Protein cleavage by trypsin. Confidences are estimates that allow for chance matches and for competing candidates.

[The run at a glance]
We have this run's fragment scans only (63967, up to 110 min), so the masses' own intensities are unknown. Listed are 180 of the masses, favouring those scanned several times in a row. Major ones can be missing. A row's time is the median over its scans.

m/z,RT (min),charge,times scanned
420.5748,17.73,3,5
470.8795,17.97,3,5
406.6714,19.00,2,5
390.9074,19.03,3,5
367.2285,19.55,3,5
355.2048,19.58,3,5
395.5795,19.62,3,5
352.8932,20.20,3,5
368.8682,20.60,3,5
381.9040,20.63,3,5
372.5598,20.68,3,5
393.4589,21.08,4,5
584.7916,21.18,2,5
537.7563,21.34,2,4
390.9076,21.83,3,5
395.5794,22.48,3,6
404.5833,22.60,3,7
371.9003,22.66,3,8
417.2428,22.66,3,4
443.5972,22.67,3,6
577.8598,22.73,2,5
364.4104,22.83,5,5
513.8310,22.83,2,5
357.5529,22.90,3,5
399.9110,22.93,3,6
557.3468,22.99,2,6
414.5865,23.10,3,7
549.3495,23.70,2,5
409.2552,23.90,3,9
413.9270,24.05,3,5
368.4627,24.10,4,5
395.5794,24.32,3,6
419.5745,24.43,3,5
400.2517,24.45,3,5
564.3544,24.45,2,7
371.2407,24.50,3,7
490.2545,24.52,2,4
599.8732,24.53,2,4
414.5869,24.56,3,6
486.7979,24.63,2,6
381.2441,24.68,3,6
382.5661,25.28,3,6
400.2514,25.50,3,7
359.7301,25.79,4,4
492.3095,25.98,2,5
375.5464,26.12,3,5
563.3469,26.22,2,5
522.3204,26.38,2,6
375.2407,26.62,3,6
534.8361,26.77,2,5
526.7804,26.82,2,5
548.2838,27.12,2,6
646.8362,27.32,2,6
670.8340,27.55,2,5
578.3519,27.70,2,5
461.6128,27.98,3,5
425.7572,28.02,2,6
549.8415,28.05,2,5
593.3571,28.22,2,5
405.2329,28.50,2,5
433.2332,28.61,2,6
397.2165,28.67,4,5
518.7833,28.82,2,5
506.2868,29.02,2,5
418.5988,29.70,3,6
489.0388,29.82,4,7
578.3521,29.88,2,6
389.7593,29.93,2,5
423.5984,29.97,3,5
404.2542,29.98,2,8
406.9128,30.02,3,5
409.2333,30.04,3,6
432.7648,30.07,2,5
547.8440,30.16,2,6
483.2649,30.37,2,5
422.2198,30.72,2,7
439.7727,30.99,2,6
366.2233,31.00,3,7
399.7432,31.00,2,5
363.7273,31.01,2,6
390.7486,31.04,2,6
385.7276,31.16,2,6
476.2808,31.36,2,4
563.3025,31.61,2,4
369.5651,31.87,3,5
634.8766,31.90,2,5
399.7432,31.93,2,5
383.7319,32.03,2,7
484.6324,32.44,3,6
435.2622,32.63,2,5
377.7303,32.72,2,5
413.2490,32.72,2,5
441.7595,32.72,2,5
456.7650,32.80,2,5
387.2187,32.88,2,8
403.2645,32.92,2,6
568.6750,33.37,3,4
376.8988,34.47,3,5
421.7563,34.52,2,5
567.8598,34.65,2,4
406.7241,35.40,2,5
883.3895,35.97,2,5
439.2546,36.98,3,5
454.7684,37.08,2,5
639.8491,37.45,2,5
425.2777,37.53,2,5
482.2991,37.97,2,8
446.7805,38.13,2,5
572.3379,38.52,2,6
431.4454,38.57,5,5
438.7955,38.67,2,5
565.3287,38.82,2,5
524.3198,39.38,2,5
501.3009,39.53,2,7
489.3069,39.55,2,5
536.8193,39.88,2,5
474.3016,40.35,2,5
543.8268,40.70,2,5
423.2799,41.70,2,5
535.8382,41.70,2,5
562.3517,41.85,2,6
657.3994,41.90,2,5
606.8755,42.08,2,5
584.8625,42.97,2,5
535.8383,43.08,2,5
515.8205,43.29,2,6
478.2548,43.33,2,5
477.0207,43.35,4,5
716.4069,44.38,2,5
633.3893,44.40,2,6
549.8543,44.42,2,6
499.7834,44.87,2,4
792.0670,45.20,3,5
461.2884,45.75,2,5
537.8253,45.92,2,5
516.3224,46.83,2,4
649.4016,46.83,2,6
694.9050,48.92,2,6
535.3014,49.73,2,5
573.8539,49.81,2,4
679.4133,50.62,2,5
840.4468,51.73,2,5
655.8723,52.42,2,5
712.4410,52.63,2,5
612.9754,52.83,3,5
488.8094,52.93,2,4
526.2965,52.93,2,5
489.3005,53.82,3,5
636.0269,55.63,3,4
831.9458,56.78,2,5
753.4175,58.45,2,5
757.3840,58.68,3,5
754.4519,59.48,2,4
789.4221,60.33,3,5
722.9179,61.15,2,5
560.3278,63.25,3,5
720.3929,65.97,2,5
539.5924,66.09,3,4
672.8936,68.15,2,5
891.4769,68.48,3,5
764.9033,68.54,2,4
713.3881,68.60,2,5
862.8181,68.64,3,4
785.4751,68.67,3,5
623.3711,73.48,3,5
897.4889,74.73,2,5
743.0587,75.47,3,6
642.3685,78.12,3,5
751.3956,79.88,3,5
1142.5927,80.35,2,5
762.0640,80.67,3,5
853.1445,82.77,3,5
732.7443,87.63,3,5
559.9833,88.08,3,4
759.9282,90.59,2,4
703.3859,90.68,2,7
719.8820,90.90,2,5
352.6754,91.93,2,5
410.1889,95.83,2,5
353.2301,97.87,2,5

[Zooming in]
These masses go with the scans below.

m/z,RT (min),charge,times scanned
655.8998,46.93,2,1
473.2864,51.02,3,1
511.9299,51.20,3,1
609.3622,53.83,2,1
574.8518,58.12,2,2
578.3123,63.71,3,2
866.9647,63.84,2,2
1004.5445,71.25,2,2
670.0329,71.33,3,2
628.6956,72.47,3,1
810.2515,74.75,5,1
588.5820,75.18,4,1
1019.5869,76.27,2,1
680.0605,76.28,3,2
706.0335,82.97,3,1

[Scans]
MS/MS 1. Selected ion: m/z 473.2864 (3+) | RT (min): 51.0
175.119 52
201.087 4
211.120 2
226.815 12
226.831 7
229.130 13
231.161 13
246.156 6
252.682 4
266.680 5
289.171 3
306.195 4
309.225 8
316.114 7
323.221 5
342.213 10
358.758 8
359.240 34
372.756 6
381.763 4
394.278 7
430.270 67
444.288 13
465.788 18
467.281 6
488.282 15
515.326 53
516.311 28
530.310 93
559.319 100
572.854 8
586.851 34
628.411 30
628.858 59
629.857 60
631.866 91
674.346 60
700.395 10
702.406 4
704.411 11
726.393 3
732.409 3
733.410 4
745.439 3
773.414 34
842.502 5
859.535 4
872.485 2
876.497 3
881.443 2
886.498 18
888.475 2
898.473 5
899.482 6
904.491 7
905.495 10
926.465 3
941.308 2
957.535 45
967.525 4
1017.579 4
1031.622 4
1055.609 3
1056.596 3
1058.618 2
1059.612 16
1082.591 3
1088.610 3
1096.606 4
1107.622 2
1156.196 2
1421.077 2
Call: [TMTpro]-RALVDAELAR (very high)
Fragment assignments: 175.119 -> y1, 201.087 -> int(AE), 229.130 -> y2-NH3, 231.161 -> b1 2+, 246.156 -> y2, 266.680 -> b2 2+, 316.114 -> int(DAE), 323.221 -> b3 2+, 342.213 -> y3-NH3, 359.240 -> y3, 372.756 -> b4 2+, 430.270 -> b5 2+, 465.788 -> b6 2+, 467.281 -> precursor-H2O 3+, 488.282 -> y4, 515.326 -> b2-NH3, 530.310 -> b7 2+, 559.319 -> y5, 586.851 -> b8 2+, 628.411 -> b3-NH3, 674.346 -> y6, 773.414 -> y7, 842.502 -> b5-NH3, 859.535 -> b5, 886.498 -> y8, 957.535 -> y9, 1031.622 -> a7, 1059.612 -> b7

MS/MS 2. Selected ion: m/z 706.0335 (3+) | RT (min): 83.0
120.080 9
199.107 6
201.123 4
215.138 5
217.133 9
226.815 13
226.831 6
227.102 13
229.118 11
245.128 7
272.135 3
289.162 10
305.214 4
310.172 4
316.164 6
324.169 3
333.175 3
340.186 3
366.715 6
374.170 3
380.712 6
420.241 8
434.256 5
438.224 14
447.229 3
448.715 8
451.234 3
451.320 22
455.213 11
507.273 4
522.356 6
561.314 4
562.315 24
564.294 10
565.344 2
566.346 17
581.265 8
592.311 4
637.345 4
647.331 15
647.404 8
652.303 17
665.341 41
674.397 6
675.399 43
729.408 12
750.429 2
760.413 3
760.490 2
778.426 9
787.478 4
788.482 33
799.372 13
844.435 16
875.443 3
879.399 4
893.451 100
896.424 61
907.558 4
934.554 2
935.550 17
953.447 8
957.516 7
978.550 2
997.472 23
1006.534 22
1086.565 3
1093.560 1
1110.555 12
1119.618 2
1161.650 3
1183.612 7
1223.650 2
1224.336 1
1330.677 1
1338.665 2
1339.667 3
Call: [TMTpro]-DSGTIDIITPFAYENR (very high)
Fragment assignments: 120.080 -> immonium F, 199.107 -> int(TP), 201.123 -> int(ID-CO), 215.138 -> int(TI), 217.133 -> int(PF-CO), 229.118 -> int(ID), 245.128 -> int(PF), 272.135 -> y2-NH3, 289.162 -> y2, 305.214 -> intact tag, 316.164 -> int(PFA), 420.241 -> b1, 448.715 -> y7 2+, 507.273 -> b2, 564.294 -> b3, 581.265 -> y4, 637.345 -> a4, 647.331 -> b4-H2O, 652.303 -> y5, 665.341 -> b4, 750.429 -> a5, 760.413 -> b5-H2O, 778.426 -> b5, 799.372 -> y6, 875.443 -> b6-H2O, 879.399 -> y7-NH3, 893.451 -> b6, 896.424 -> y7, 997.472 -> y8, 1006.534 -> b7, 1110.555 -> y9, 1119.618 -> b8, 1223.650 -> y10, 1338.665 -> y11, 1339.667 -> y11 isotope
Another precursor seems to contribute: [TMTpro]-EQIIFPEIDYDK[TMTpro] [z=3] - 451.320 -> y1, 562.315 -> b2, 566.346 -> y2, 675.399 -> b3, 729.408 -> y3, 788.482 -> b4, 844.435 -> y4, 935.550 -> b5, 957.516 -> y5, 1086.565 -> y6, 1161.650 -> b7, 1183.612 -> y7, 1330.677 -> y8

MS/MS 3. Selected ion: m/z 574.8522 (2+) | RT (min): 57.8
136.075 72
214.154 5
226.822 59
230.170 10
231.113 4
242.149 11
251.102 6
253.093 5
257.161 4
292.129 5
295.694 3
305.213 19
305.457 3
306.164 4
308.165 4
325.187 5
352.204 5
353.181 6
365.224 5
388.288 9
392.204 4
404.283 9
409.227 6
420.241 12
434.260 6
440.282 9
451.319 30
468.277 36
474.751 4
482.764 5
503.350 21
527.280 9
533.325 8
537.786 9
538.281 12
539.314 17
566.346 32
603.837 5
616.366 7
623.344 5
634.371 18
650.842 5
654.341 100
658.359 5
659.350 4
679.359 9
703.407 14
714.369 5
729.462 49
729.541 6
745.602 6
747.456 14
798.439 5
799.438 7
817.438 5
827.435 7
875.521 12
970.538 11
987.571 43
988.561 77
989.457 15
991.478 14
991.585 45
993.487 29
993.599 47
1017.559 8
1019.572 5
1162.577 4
Call: [TMTpro]-DLTLQVR (moderate)
Fragment assignments: 257.161 -> y2-NH3, 305.213 -> intact tag, 420.241 -> b1, 533.325 -> b2, 634.371 -> b3, 729.462 -> y6, 747.456 -> b4, 875.521 -> b5

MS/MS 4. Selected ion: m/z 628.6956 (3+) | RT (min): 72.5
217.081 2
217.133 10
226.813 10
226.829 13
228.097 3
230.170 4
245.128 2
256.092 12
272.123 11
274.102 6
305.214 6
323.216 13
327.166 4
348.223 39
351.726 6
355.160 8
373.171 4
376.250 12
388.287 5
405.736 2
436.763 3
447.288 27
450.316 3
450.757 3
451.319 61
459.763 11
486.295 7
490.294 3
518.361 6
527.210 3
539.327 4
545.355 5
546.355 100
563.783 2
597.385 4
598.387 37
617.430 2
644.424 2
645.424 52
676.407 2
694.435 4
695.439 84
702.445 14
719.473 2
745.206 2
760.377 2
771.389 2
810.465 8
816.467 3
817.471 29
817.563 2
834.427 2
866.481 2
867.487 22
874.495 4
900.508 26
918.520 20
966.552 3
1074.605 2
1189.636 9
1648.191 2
Call: [TMTpro]-AAVVGDTVGDPFK[TMTpro] (very high)
Fragment assignments: 217.081 -> int(DT), 217.133 -> int(PF-CO), 245.128 -> int(PF), 256.092 -> int(GDT-H2O), 272.123 -> int(VGD), 274.102 -> int(GDT), 305.214 -> intact tag, 348.223 -> y3 2+, 373.171 -> int(VGDT), 376.250 -> b1, 405.736 -> y4 2+, 447.288 -> b2, 451.319 -> y1, 518.361 -> a3, 546.355 -> b3, 598.387 -> y2, 617.430 -> a4, 645.424 -> b4, 695.439 -> y3, 702.445 -> b5, 810.465 -> y4, 817.471 -> b6, 867.487 -> y5, 900.508 -> b7-H2O, 918.520 -> b7, 966.552 -> y6, 1074.605 -> b9, 1189.636 -> b10

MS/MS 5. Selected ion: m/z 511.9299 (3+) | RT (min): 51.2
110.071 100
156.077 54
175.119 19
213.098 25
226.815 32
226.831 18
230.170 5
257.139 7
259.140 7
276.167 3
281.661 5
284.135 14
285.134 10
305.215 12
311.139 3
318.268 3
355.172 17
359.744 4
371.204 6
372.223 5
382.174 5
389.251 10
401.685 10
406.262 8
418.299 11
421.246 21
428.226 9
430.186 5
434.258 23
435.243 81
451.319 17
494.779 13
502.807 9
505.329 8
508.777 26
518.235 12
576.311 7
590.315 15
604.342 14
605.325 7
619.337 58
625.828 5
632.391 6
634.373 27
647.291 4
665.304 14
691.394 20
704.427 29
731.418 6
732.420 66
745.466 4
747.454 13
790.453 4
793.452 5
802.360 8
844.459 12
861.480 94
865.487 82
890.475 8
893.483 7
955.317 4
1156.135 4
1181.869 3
Call: [TMTpro]-EQGLHFYAAGH (very high)
Fragment assignments: 110.071 -> immonium H, 156.077 -> y1, 213.098 -> y2, 257.139 -> int(HF-CO), 284.135 -> y3, 285.134 -> int(HF), 305.215 -> intact tag, 311.139 -> int(FY), 355.172 -> y4, 382.174 -> int(FYA), 401.685 -> y7 2+, 406.262 -> a1, 434.258 -> b1, 435.243 -> b5 2+, 508.777 -> b6 2+, 518.235 -> y5, 590.315 -> b7 2+, 619.337 -> b3, 625.828 -> b8 2+, 665.304 -> y6, 704.427 -> a4, 732.420 -> b4, 802.360 -> y7

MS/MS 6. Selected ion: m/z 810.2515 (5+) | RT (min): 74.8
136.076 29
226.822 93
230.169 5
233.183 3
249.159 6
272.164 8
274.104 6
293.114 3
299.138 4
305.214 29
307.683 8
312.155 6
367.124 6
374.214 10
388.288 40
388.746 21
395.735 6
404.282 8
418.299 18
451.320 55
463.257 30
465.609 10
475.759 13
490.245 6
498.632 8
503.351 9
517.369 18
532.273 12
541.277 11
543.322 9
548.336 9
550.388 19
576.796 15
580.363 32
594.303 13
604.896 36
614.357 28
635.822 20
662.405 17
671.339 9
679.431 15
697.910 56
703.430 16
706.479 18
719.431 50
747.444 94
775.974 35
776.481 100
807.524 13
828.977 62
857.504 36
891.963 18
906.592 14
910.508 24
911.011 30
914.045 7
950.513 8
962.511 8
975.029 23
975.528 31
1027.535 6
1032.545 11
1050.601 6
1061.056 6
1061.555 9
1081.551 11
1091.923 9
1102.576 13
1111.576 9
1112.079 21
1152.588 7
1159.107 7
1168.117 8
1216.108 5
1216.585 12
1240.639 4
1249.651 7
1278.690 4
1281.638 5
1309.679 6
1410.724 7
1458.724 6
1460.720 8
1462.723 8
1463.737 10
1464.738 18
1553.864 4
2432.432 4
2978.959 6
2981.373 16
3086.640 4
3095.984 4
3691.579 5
Call: [TMTpro]-IVGESGDK[TMTpro]VYYENGTLYINDK[TMTpro]PVEK[TMTpro] (very high)
Fragment assignments: 136.076 -> immonium Y, 274.104 -> int(GES), 293.114 -> int(YE), 305.214 -> intact tag, 388.746 -> y4 2+, 418.299 -> b1, 451.320 -> y1, 517.369 -> b2, 548.336 -> int(DK[TMTpro]), 580.363 -> y2, 604.896 -> y5 2+, 662.405 -> y6 2+, 679.431 -> y3, 697.910 -> b8 2+, 703.430 -> b4, 719.431 -> y7 2+, 747.444 -> b9 2+, 775.974 -> y8 2+, 776.481 -> y4, 828.977 -> b10 2+, 857.504 -> y9 2+, 910.508 -> b11 2+, 911.011 -> b11 2+ isotope, 914.045 -> y10 2+, 962.511 -> b7, 975.029 -> b12 2+, 975.528 -> b12 2+ isotope, 1102.576 -> b15-NH3 2+, 1159.107 -> b16-NH3 2+, 1240.639 -> b17-NH3 2+
Another precursor seems to contribute: [TMTpro]-SQTLDTMAEGSVVTGVVK[TMTpro] [z=3] - 550.388 -> y2, 706.479 -> y4, 807.524 -> y5, 906.592 -> y6, 950.513 -> b6, 1081.551 -> b7, 1152.588 -> b8, 1281.638 -> b9

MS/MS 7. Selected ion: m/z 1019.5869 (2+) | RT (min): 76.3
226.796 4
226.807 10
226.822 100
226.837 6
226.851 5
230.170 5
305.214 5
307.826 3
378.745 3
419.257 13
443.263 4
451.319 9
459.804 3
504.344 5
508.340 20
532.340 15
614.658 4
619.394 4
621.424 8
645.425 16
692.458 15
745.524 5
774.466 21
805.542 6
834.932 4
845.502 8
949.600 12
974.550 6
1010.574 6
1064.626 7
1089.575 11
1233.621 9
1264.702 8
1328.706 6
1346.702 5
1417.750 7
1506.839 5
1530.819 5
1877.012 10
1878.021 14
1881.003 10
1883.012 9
Call: [TMTpro]-NILEAEDGSIALGK[TMTpro] (very high)
Fragment assignments: 305.214 -> intact tag, 419.257 -> b1, 451.319 -> y1, 504.344 -> a2, 508.340 -> y2, 532.340 -> b2, 621.424 -> y3, 645.425 -> b3, 692.458 -> y4, 774.466 -> b4, 805.542 -> y5, 845.502 -> b5, 949.600 -> y7, 974.550 -> b6, 1010.574 -> precursor-H2O 2+, 1064.626 -> y8, 1089.575 -> b7, 1233.621 -> b9, 1264.702 -> y10, 1328.706 -> b10-H2O, 1346.702 -> b10, 1417.750 -> b11, 1506.839 -> y12, 1530.819 -> b12

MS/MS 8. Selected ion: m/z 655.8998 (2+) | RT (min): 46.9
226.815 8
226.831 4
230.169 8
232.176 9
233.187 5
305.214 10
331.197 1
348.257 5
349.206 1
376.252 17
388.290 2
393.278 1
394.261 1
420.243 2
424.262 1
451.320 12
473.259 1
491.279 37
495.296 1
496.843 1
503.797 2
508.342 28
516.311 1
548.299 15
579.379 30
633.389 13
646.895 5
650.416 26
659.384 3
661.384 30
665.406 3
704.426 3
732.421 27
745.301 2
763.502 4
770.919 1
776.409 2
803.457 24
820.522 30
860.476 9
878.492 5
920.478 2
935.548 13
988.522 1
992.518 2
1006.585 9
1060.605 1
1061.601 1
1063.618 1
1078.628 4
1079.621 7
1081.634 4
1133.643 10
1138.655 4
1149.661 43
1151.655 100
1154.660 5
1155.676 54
Call: [TMTpro]-ADGLAAGK[TMTpro] (very high)
Fragment assignments: 305.214 -> intact tag, 348.257 -> a1, 376.252 -> b1, 451.320 -> y1, 491.279 -> b2, 508.342 -> y2, 548.299 -> b3, 579.379 -> y3, 633.389 -> y4-NH3, 646.895 -> precursor-H2O 2+, 650.416 -> y4, 661.384 -> b4, 704.426 -> a5, 732.421 -> b5, 763.502 -> y5, 803.457 -> b6, 820.522 -> y6, 860.476 -> b7, 935.548 -> y7

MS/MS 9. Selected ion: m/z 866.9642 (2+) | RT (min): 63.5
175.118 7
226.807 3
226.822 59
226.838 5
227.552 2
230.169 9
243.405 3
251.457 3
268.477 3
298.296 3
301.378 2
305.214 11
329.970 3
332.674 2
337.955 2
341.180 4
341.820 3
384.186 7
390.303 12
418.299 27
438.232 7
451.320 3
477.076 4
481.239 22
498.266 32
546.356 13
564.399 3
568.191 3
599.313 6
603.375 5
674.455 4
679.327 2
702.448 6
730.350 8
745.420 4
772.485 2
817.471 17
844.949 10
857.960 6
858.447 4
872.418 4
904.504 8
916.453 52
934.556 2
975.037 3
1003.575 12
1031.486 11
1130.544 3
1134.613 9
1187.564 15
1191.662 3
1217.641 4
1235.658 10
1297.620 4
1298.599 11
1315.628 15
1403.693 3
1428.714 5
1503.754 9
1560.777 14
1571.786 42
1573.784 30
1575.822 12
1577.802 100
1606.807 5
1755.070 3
Call: [TMTpro]-LQGVDSVMTPPER (very high)
Fragment assignments: 175.118 -> y1, 305.214 -> intact tag, 384.186 -> y3-NH3, 390.303 -> a1, 418.299 -> b1, 481.239 -> y4-NH3, 498.266 -> y4, 546.356 -> b2, 599.313 -> y5, 603.375 -> b3, 674.455 -> a4, 702.448 -> b4, 730.350 -> y6, 817.471 -> b5, 857.960 -> precursor-H2O 2+, 858.447 -> precursor-NH3 2+, 904.504 -> b6, 916.453 -> y8, 1003.575 -> b7, 1031.486 -> y9, 1130.544 -> y10, 1134.613 -> b8, 1187.564 -> y11, 1217.641 -> b9-H2O, 1235.658 -> b9, 1297.620 -> y12-H2O, 1298.599 -> y12-NH3, 1315.628 -> y12

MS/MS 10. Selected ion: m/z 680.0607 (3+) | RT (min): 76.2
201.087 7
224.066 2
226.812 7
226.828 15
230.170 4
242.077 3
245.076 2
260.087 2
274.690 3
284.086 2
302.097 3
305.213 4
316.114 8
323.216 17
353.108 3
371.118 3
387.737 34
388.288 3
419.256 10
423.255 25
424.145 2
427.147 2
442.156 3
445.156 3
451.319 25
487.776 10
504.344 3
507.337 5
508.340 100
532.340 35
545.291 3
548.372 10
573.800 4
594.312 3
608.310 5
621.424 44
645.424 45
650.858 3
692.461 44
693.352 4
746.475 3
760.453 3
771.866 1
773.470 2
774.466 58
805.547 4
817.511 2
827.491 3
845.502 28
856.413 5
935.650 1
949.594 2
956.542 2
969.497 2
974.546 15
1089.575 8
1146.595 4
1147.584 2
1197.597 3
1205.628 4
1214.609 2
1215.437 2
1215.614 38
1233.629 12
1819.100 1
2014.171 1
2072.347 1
The same neutral mass as scan 7, in a different charge state and at about the same time. The peaks in common include scan 7's b7, b9, y1, y2, y3, y4, y5 and y7.
Call: [TMTpro]-NILEAEDGSIALGK[TMTpro] (very high)
Fragment assignments: 201.087 -> int(EA), 242.077 -> int(DGS-H2O), 245.076 -> int(ED), 260.087 -> int(DGS), 284.086 -> int(EDG-H2O), 302.097 -> int(EDG), 305.213 -> intact tag, 316.114 -> int(AED), 419.256 -> b1, 445.156 -> int(EAED), 451.319 -> y1, 504.344 -> a2, 508.340 -> y2, 532.340 -> b2, 621.424 -> y3, 645.424 -> b3, 692.461 -> y4, 746.475 -> a4, 774.466 -> b4, 805.547 -> y5, 817.511 -> a5, 827.491 -> b5-H2O, 845.502 -> b5, 949.594 -> y7, 956.542 -> b6-H2O, 974.546 -> b6, 1089.575 -> b7, 1146.595 -> b8, 1205.628 -> a9, 1215.614 -> b9-H2O, 1233.629 -> b9

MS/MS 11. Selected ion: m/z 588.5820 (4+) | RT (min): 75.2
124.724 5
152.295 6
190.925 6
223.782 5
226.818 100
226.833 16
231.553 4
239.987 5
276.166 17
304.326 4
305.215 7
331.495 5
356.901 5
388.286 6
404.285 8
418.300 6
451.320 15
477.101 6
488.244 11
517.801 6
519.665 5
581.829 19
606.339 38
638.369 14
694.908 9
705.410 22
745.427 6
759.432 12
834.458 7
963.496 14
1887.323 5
Call: [TMTpro]-VSDVEELLQK[TMTpro]NPDTR (very high)
Fragment assignments: 276.166 -> y2, 305.215 -> intact tag, 404.285 -> b1, 488.244 -> y4, 517.801 -> y6 2+, 581.829 -> y7 2+, 606.339 -> b3, 638.369 -> y8 2+, 694.908 -> y9 2+, 705.410 -> b4, 759.432 -> y10 2+, 834.458 -> b5, 963.496 -> b6

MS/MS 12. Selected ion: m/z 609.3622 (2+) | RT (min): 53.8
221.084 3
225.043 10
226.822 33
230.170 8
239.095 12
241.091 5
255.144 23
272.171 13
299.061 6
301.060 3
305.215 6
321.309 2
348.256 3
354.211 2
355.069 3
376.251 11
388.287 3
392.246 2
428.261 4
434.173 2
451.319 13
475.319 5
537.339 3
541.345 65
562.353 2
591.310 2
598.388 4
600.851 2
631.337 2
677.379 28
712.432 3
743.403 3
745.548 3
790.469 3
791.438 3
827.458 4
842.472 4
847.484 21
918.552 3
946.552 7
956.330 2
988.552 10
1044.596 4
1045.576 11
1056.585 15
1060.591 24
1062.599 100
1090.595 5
Call: [TMTpro]-AVSDLGVPR (very high)
Fragment assignments: 255.144 -> y2-NH3, 272.171 -> y2, 305.215 -> intact tag, 348.256 -> a1, 354.211 -> y3-NH3, 376.251 -> b1, 428.261 -> y4, 475.319 -> b2, 541.345 -> y5, 562.353 -> b3, 600.851 -> precursor-NH3 2+, 677.379 -> b4, 743.403 -> y7, 790.469 -> b5, 842.472 -> y8, 847.484 -> b6, 918.552 -> a7, 946.552 -> b7

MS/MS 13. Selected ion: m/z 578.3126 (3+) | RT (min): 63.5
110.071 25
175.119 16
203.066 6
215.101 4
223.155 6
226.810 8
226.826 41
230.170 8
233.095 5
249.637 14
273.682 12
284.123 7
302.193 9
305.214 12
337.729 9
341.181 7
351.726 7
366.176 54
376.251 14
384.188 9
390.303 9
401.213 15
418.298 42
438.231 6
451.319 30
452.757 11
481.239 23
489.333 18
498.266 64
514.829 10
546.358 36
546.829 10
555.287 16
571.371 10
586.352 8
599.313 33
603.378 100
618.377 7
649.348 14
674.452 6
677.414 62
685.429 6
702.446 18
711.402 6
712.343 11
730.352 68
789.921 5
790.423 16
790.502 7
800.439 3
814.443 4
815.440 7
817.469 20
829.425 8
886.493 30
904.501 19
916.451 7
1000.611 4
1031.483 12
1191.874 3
Same neutral mass as scan 9, at another charge and at about the same time. Shared peaks include scan 9's b5, b6, y1, y4, y5, y6, y8 and y9.
Call: [TMTpro]-LQGVDSVMTPPER (very high)
Fragment assignments: 175.119 -> y1, 203.066 -> int(DS), 215.101 -> int(VD), 233.095 -> int(MT), 249.637 -> y4 2+, 305.214 -> intact tag, 384.188 -> y3-NH3, 390.303 -> a1, 401.213 -> y3, 418.298 -> b1, 481.239 -> y4-NH3, 498.266 -> y4, 546.358 -> b2, 586.352 -> b3-NH3, 599.313 -> y5, 603.378 -> b3, 674.452 -> a4, 702.446 -> b4, 712.343 -> y6-H2O, 730.352 -> y6, 800.439 -> b5-NH3, 817.469 -> b5, 829.425 -> y7, 886.493 -> b6-H2O, 904.501 -> b6, 916.451 -> y8, 1031.483 -> y9

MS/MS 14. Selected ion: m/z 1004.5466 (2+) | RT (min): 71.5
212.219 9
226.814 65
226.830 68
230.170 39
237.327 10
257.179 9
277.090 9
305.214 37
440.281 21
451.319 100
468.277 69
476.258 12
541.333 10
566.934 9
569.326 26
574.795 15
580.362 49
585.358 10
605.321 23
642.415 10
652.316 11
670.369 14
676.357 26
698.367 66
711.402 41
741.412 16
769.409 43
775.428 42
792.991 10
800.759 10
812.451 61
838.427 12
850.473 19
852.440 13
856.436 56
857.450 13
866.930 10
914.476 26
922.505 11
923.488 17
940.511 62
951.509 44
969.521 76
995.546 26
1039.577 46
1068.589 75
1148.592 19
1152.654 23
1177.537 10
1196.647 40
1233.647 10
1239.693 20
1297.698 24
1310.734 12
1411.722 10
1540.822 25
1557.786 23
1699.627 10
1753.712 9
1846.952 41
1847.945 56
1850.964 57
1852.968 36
Call: [TMTpro]-YTEASLVQTMEK[TMTpro] (very high)
Fragment assignments: 305.214 -> intact tag, 440.281 -> a1, 451.319 -> y1, 468.277 -> b1, 541.333 -> a2, 569.326 -> b2, 580.362 -> y2, 670.369 -> a3, 698.367 -> b3, 711.402 -> y3, 741.412 -> a4, 769.409 -> b4, 812.451 -> y4, 838.427 -> b5-H2O, 856.436 -> b5, 922.505 -> y5-H2O, 923.488 -> y5-NH3, 940.511 -> y5, 951.509 -> b6-H2O, 969.521 -> b6, 995.546 -> precursor-H2O 2+, 1039.577 -> y6, 1068.589 -> b7, 1152.654 -> y7, 1196.647 -> b8, 1239.693 -> y8, 1297.698 -> b9, 1310.734 -> y9, 1540.822 -> y11, 1557.786 -> b11

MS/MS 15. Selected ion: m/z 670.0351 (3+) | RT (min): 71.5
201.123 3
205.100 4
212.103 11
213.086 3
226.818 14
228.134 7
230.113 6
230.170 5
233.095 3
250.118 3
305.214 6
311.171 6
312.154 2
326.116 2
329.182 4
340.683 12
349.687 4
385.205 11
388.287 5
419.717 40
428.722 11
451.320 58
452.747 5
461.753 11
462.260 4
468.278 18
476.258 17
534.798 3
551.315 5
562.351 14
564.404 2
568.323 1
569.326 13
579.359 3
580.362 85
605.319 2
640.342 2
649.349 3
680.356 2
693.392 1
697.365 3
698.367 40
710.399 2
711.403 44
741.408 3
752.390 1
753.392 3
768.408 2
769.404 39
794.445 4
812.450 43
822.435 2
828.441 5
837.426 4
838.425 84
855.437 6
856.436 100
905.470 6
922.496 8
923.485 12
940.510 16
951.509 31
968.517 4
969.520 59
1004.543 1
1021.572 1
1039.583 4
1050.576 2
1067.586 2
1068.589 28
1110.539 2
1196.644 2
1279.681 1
The same neutral mass as scan 14, at another charge and at about the same time. Shared peaks include scan 14's b7, b8, y1, y2, y3, y4, y5 and y6.
Call: [TMTpro]-YTEASLVQTMEK[TMTpro] (very high)
Fragment assignments: 201.123 -> int(SL), 205.100 -> int(TM-CO), 212.103 -> int(QT-H2O), 228.134 -> int(VQ), 230.113 -> int(QT), 233.095 -> int(TM), 305.214 -> intact tag, 311.171 -> int(VQT-H2O), 329.182 -> int(VQT), 451.320 -> y1, 461.753 -> y5-H2O 2+, 468.278 -> b1, 551.315 -> b2-H2O, 562.351 -> y2-H2O, 568.323 -> y7-NH3 2+, 569.326 -> b2, 580.362 -> y2, 680.356 -> b3-H2O, 693.392 -> y3-H2O, 698.367 -> b3, 711.403 -> y3, 741.408 -> a4, 769.404 -> b4, 794.445 -> y4-H2O, 812.450 -> y4, 828.441 -> a5, 838.425 -> b5-H2O, 856.436 -> b5, 922.496 -> y5-H2O, 923.485 -> y5-NH3, 940.510 -> y5, 951.509 -> b6-H2O, 969.520 -> b6, 1004.543 -> precursor 2+, 1021.572 -> y6-H2O, 1039.583 -> y6, 1050.576 -> b7-H2O, 1068.589 -> b7, 1196.644 -> b8, 1279.681 -> b9-H2O

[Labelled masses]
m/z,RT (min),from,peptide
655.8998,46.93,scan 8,[TMTpro]-ADGLAAGK[TMTpro]
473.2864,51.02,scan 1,[TMTpro]-RALVDAELAR
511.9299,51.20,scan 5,[TMTpro]-EQGLHFYAAGH
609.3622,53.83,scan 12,[TMTpro]-AVSDLGVPR
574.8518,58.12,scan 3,[TMTpro]-DLTLQVR (uncertain)
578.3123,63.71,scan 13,[TMTpro]-LQGVDSVMTPPER
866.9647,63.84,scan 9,[TMTpro]-LQGVDSVMTPPER
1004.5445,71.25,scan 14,[TMTpro]-YTEASLVQTMEK[TMTpro]
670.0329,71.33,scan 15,[TMTpro]-YTEASLVQTMEK[TMTpro]
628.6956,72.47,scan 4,[TMTpro]-AAVVGDTVGDPFK[TMTpro]
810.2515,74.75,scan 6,[TMTpro]-IVGESGDK[TMTpro]VYYENGTLYINDK[TMTpro]PVEK[TMTpro]
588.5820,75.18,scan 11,[TMTpro]-VSDVEELLQK[TMTpro]NPDTR
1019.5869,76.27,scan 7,[TMTpro]-NILEAEDGSIALGK[TMTpro]
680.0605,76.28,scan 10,[TMTpro]-NILEAEDGSIALGK[TMTpro]
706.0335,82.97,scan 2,[TMTpro]-DSGTIDIITPFAYENR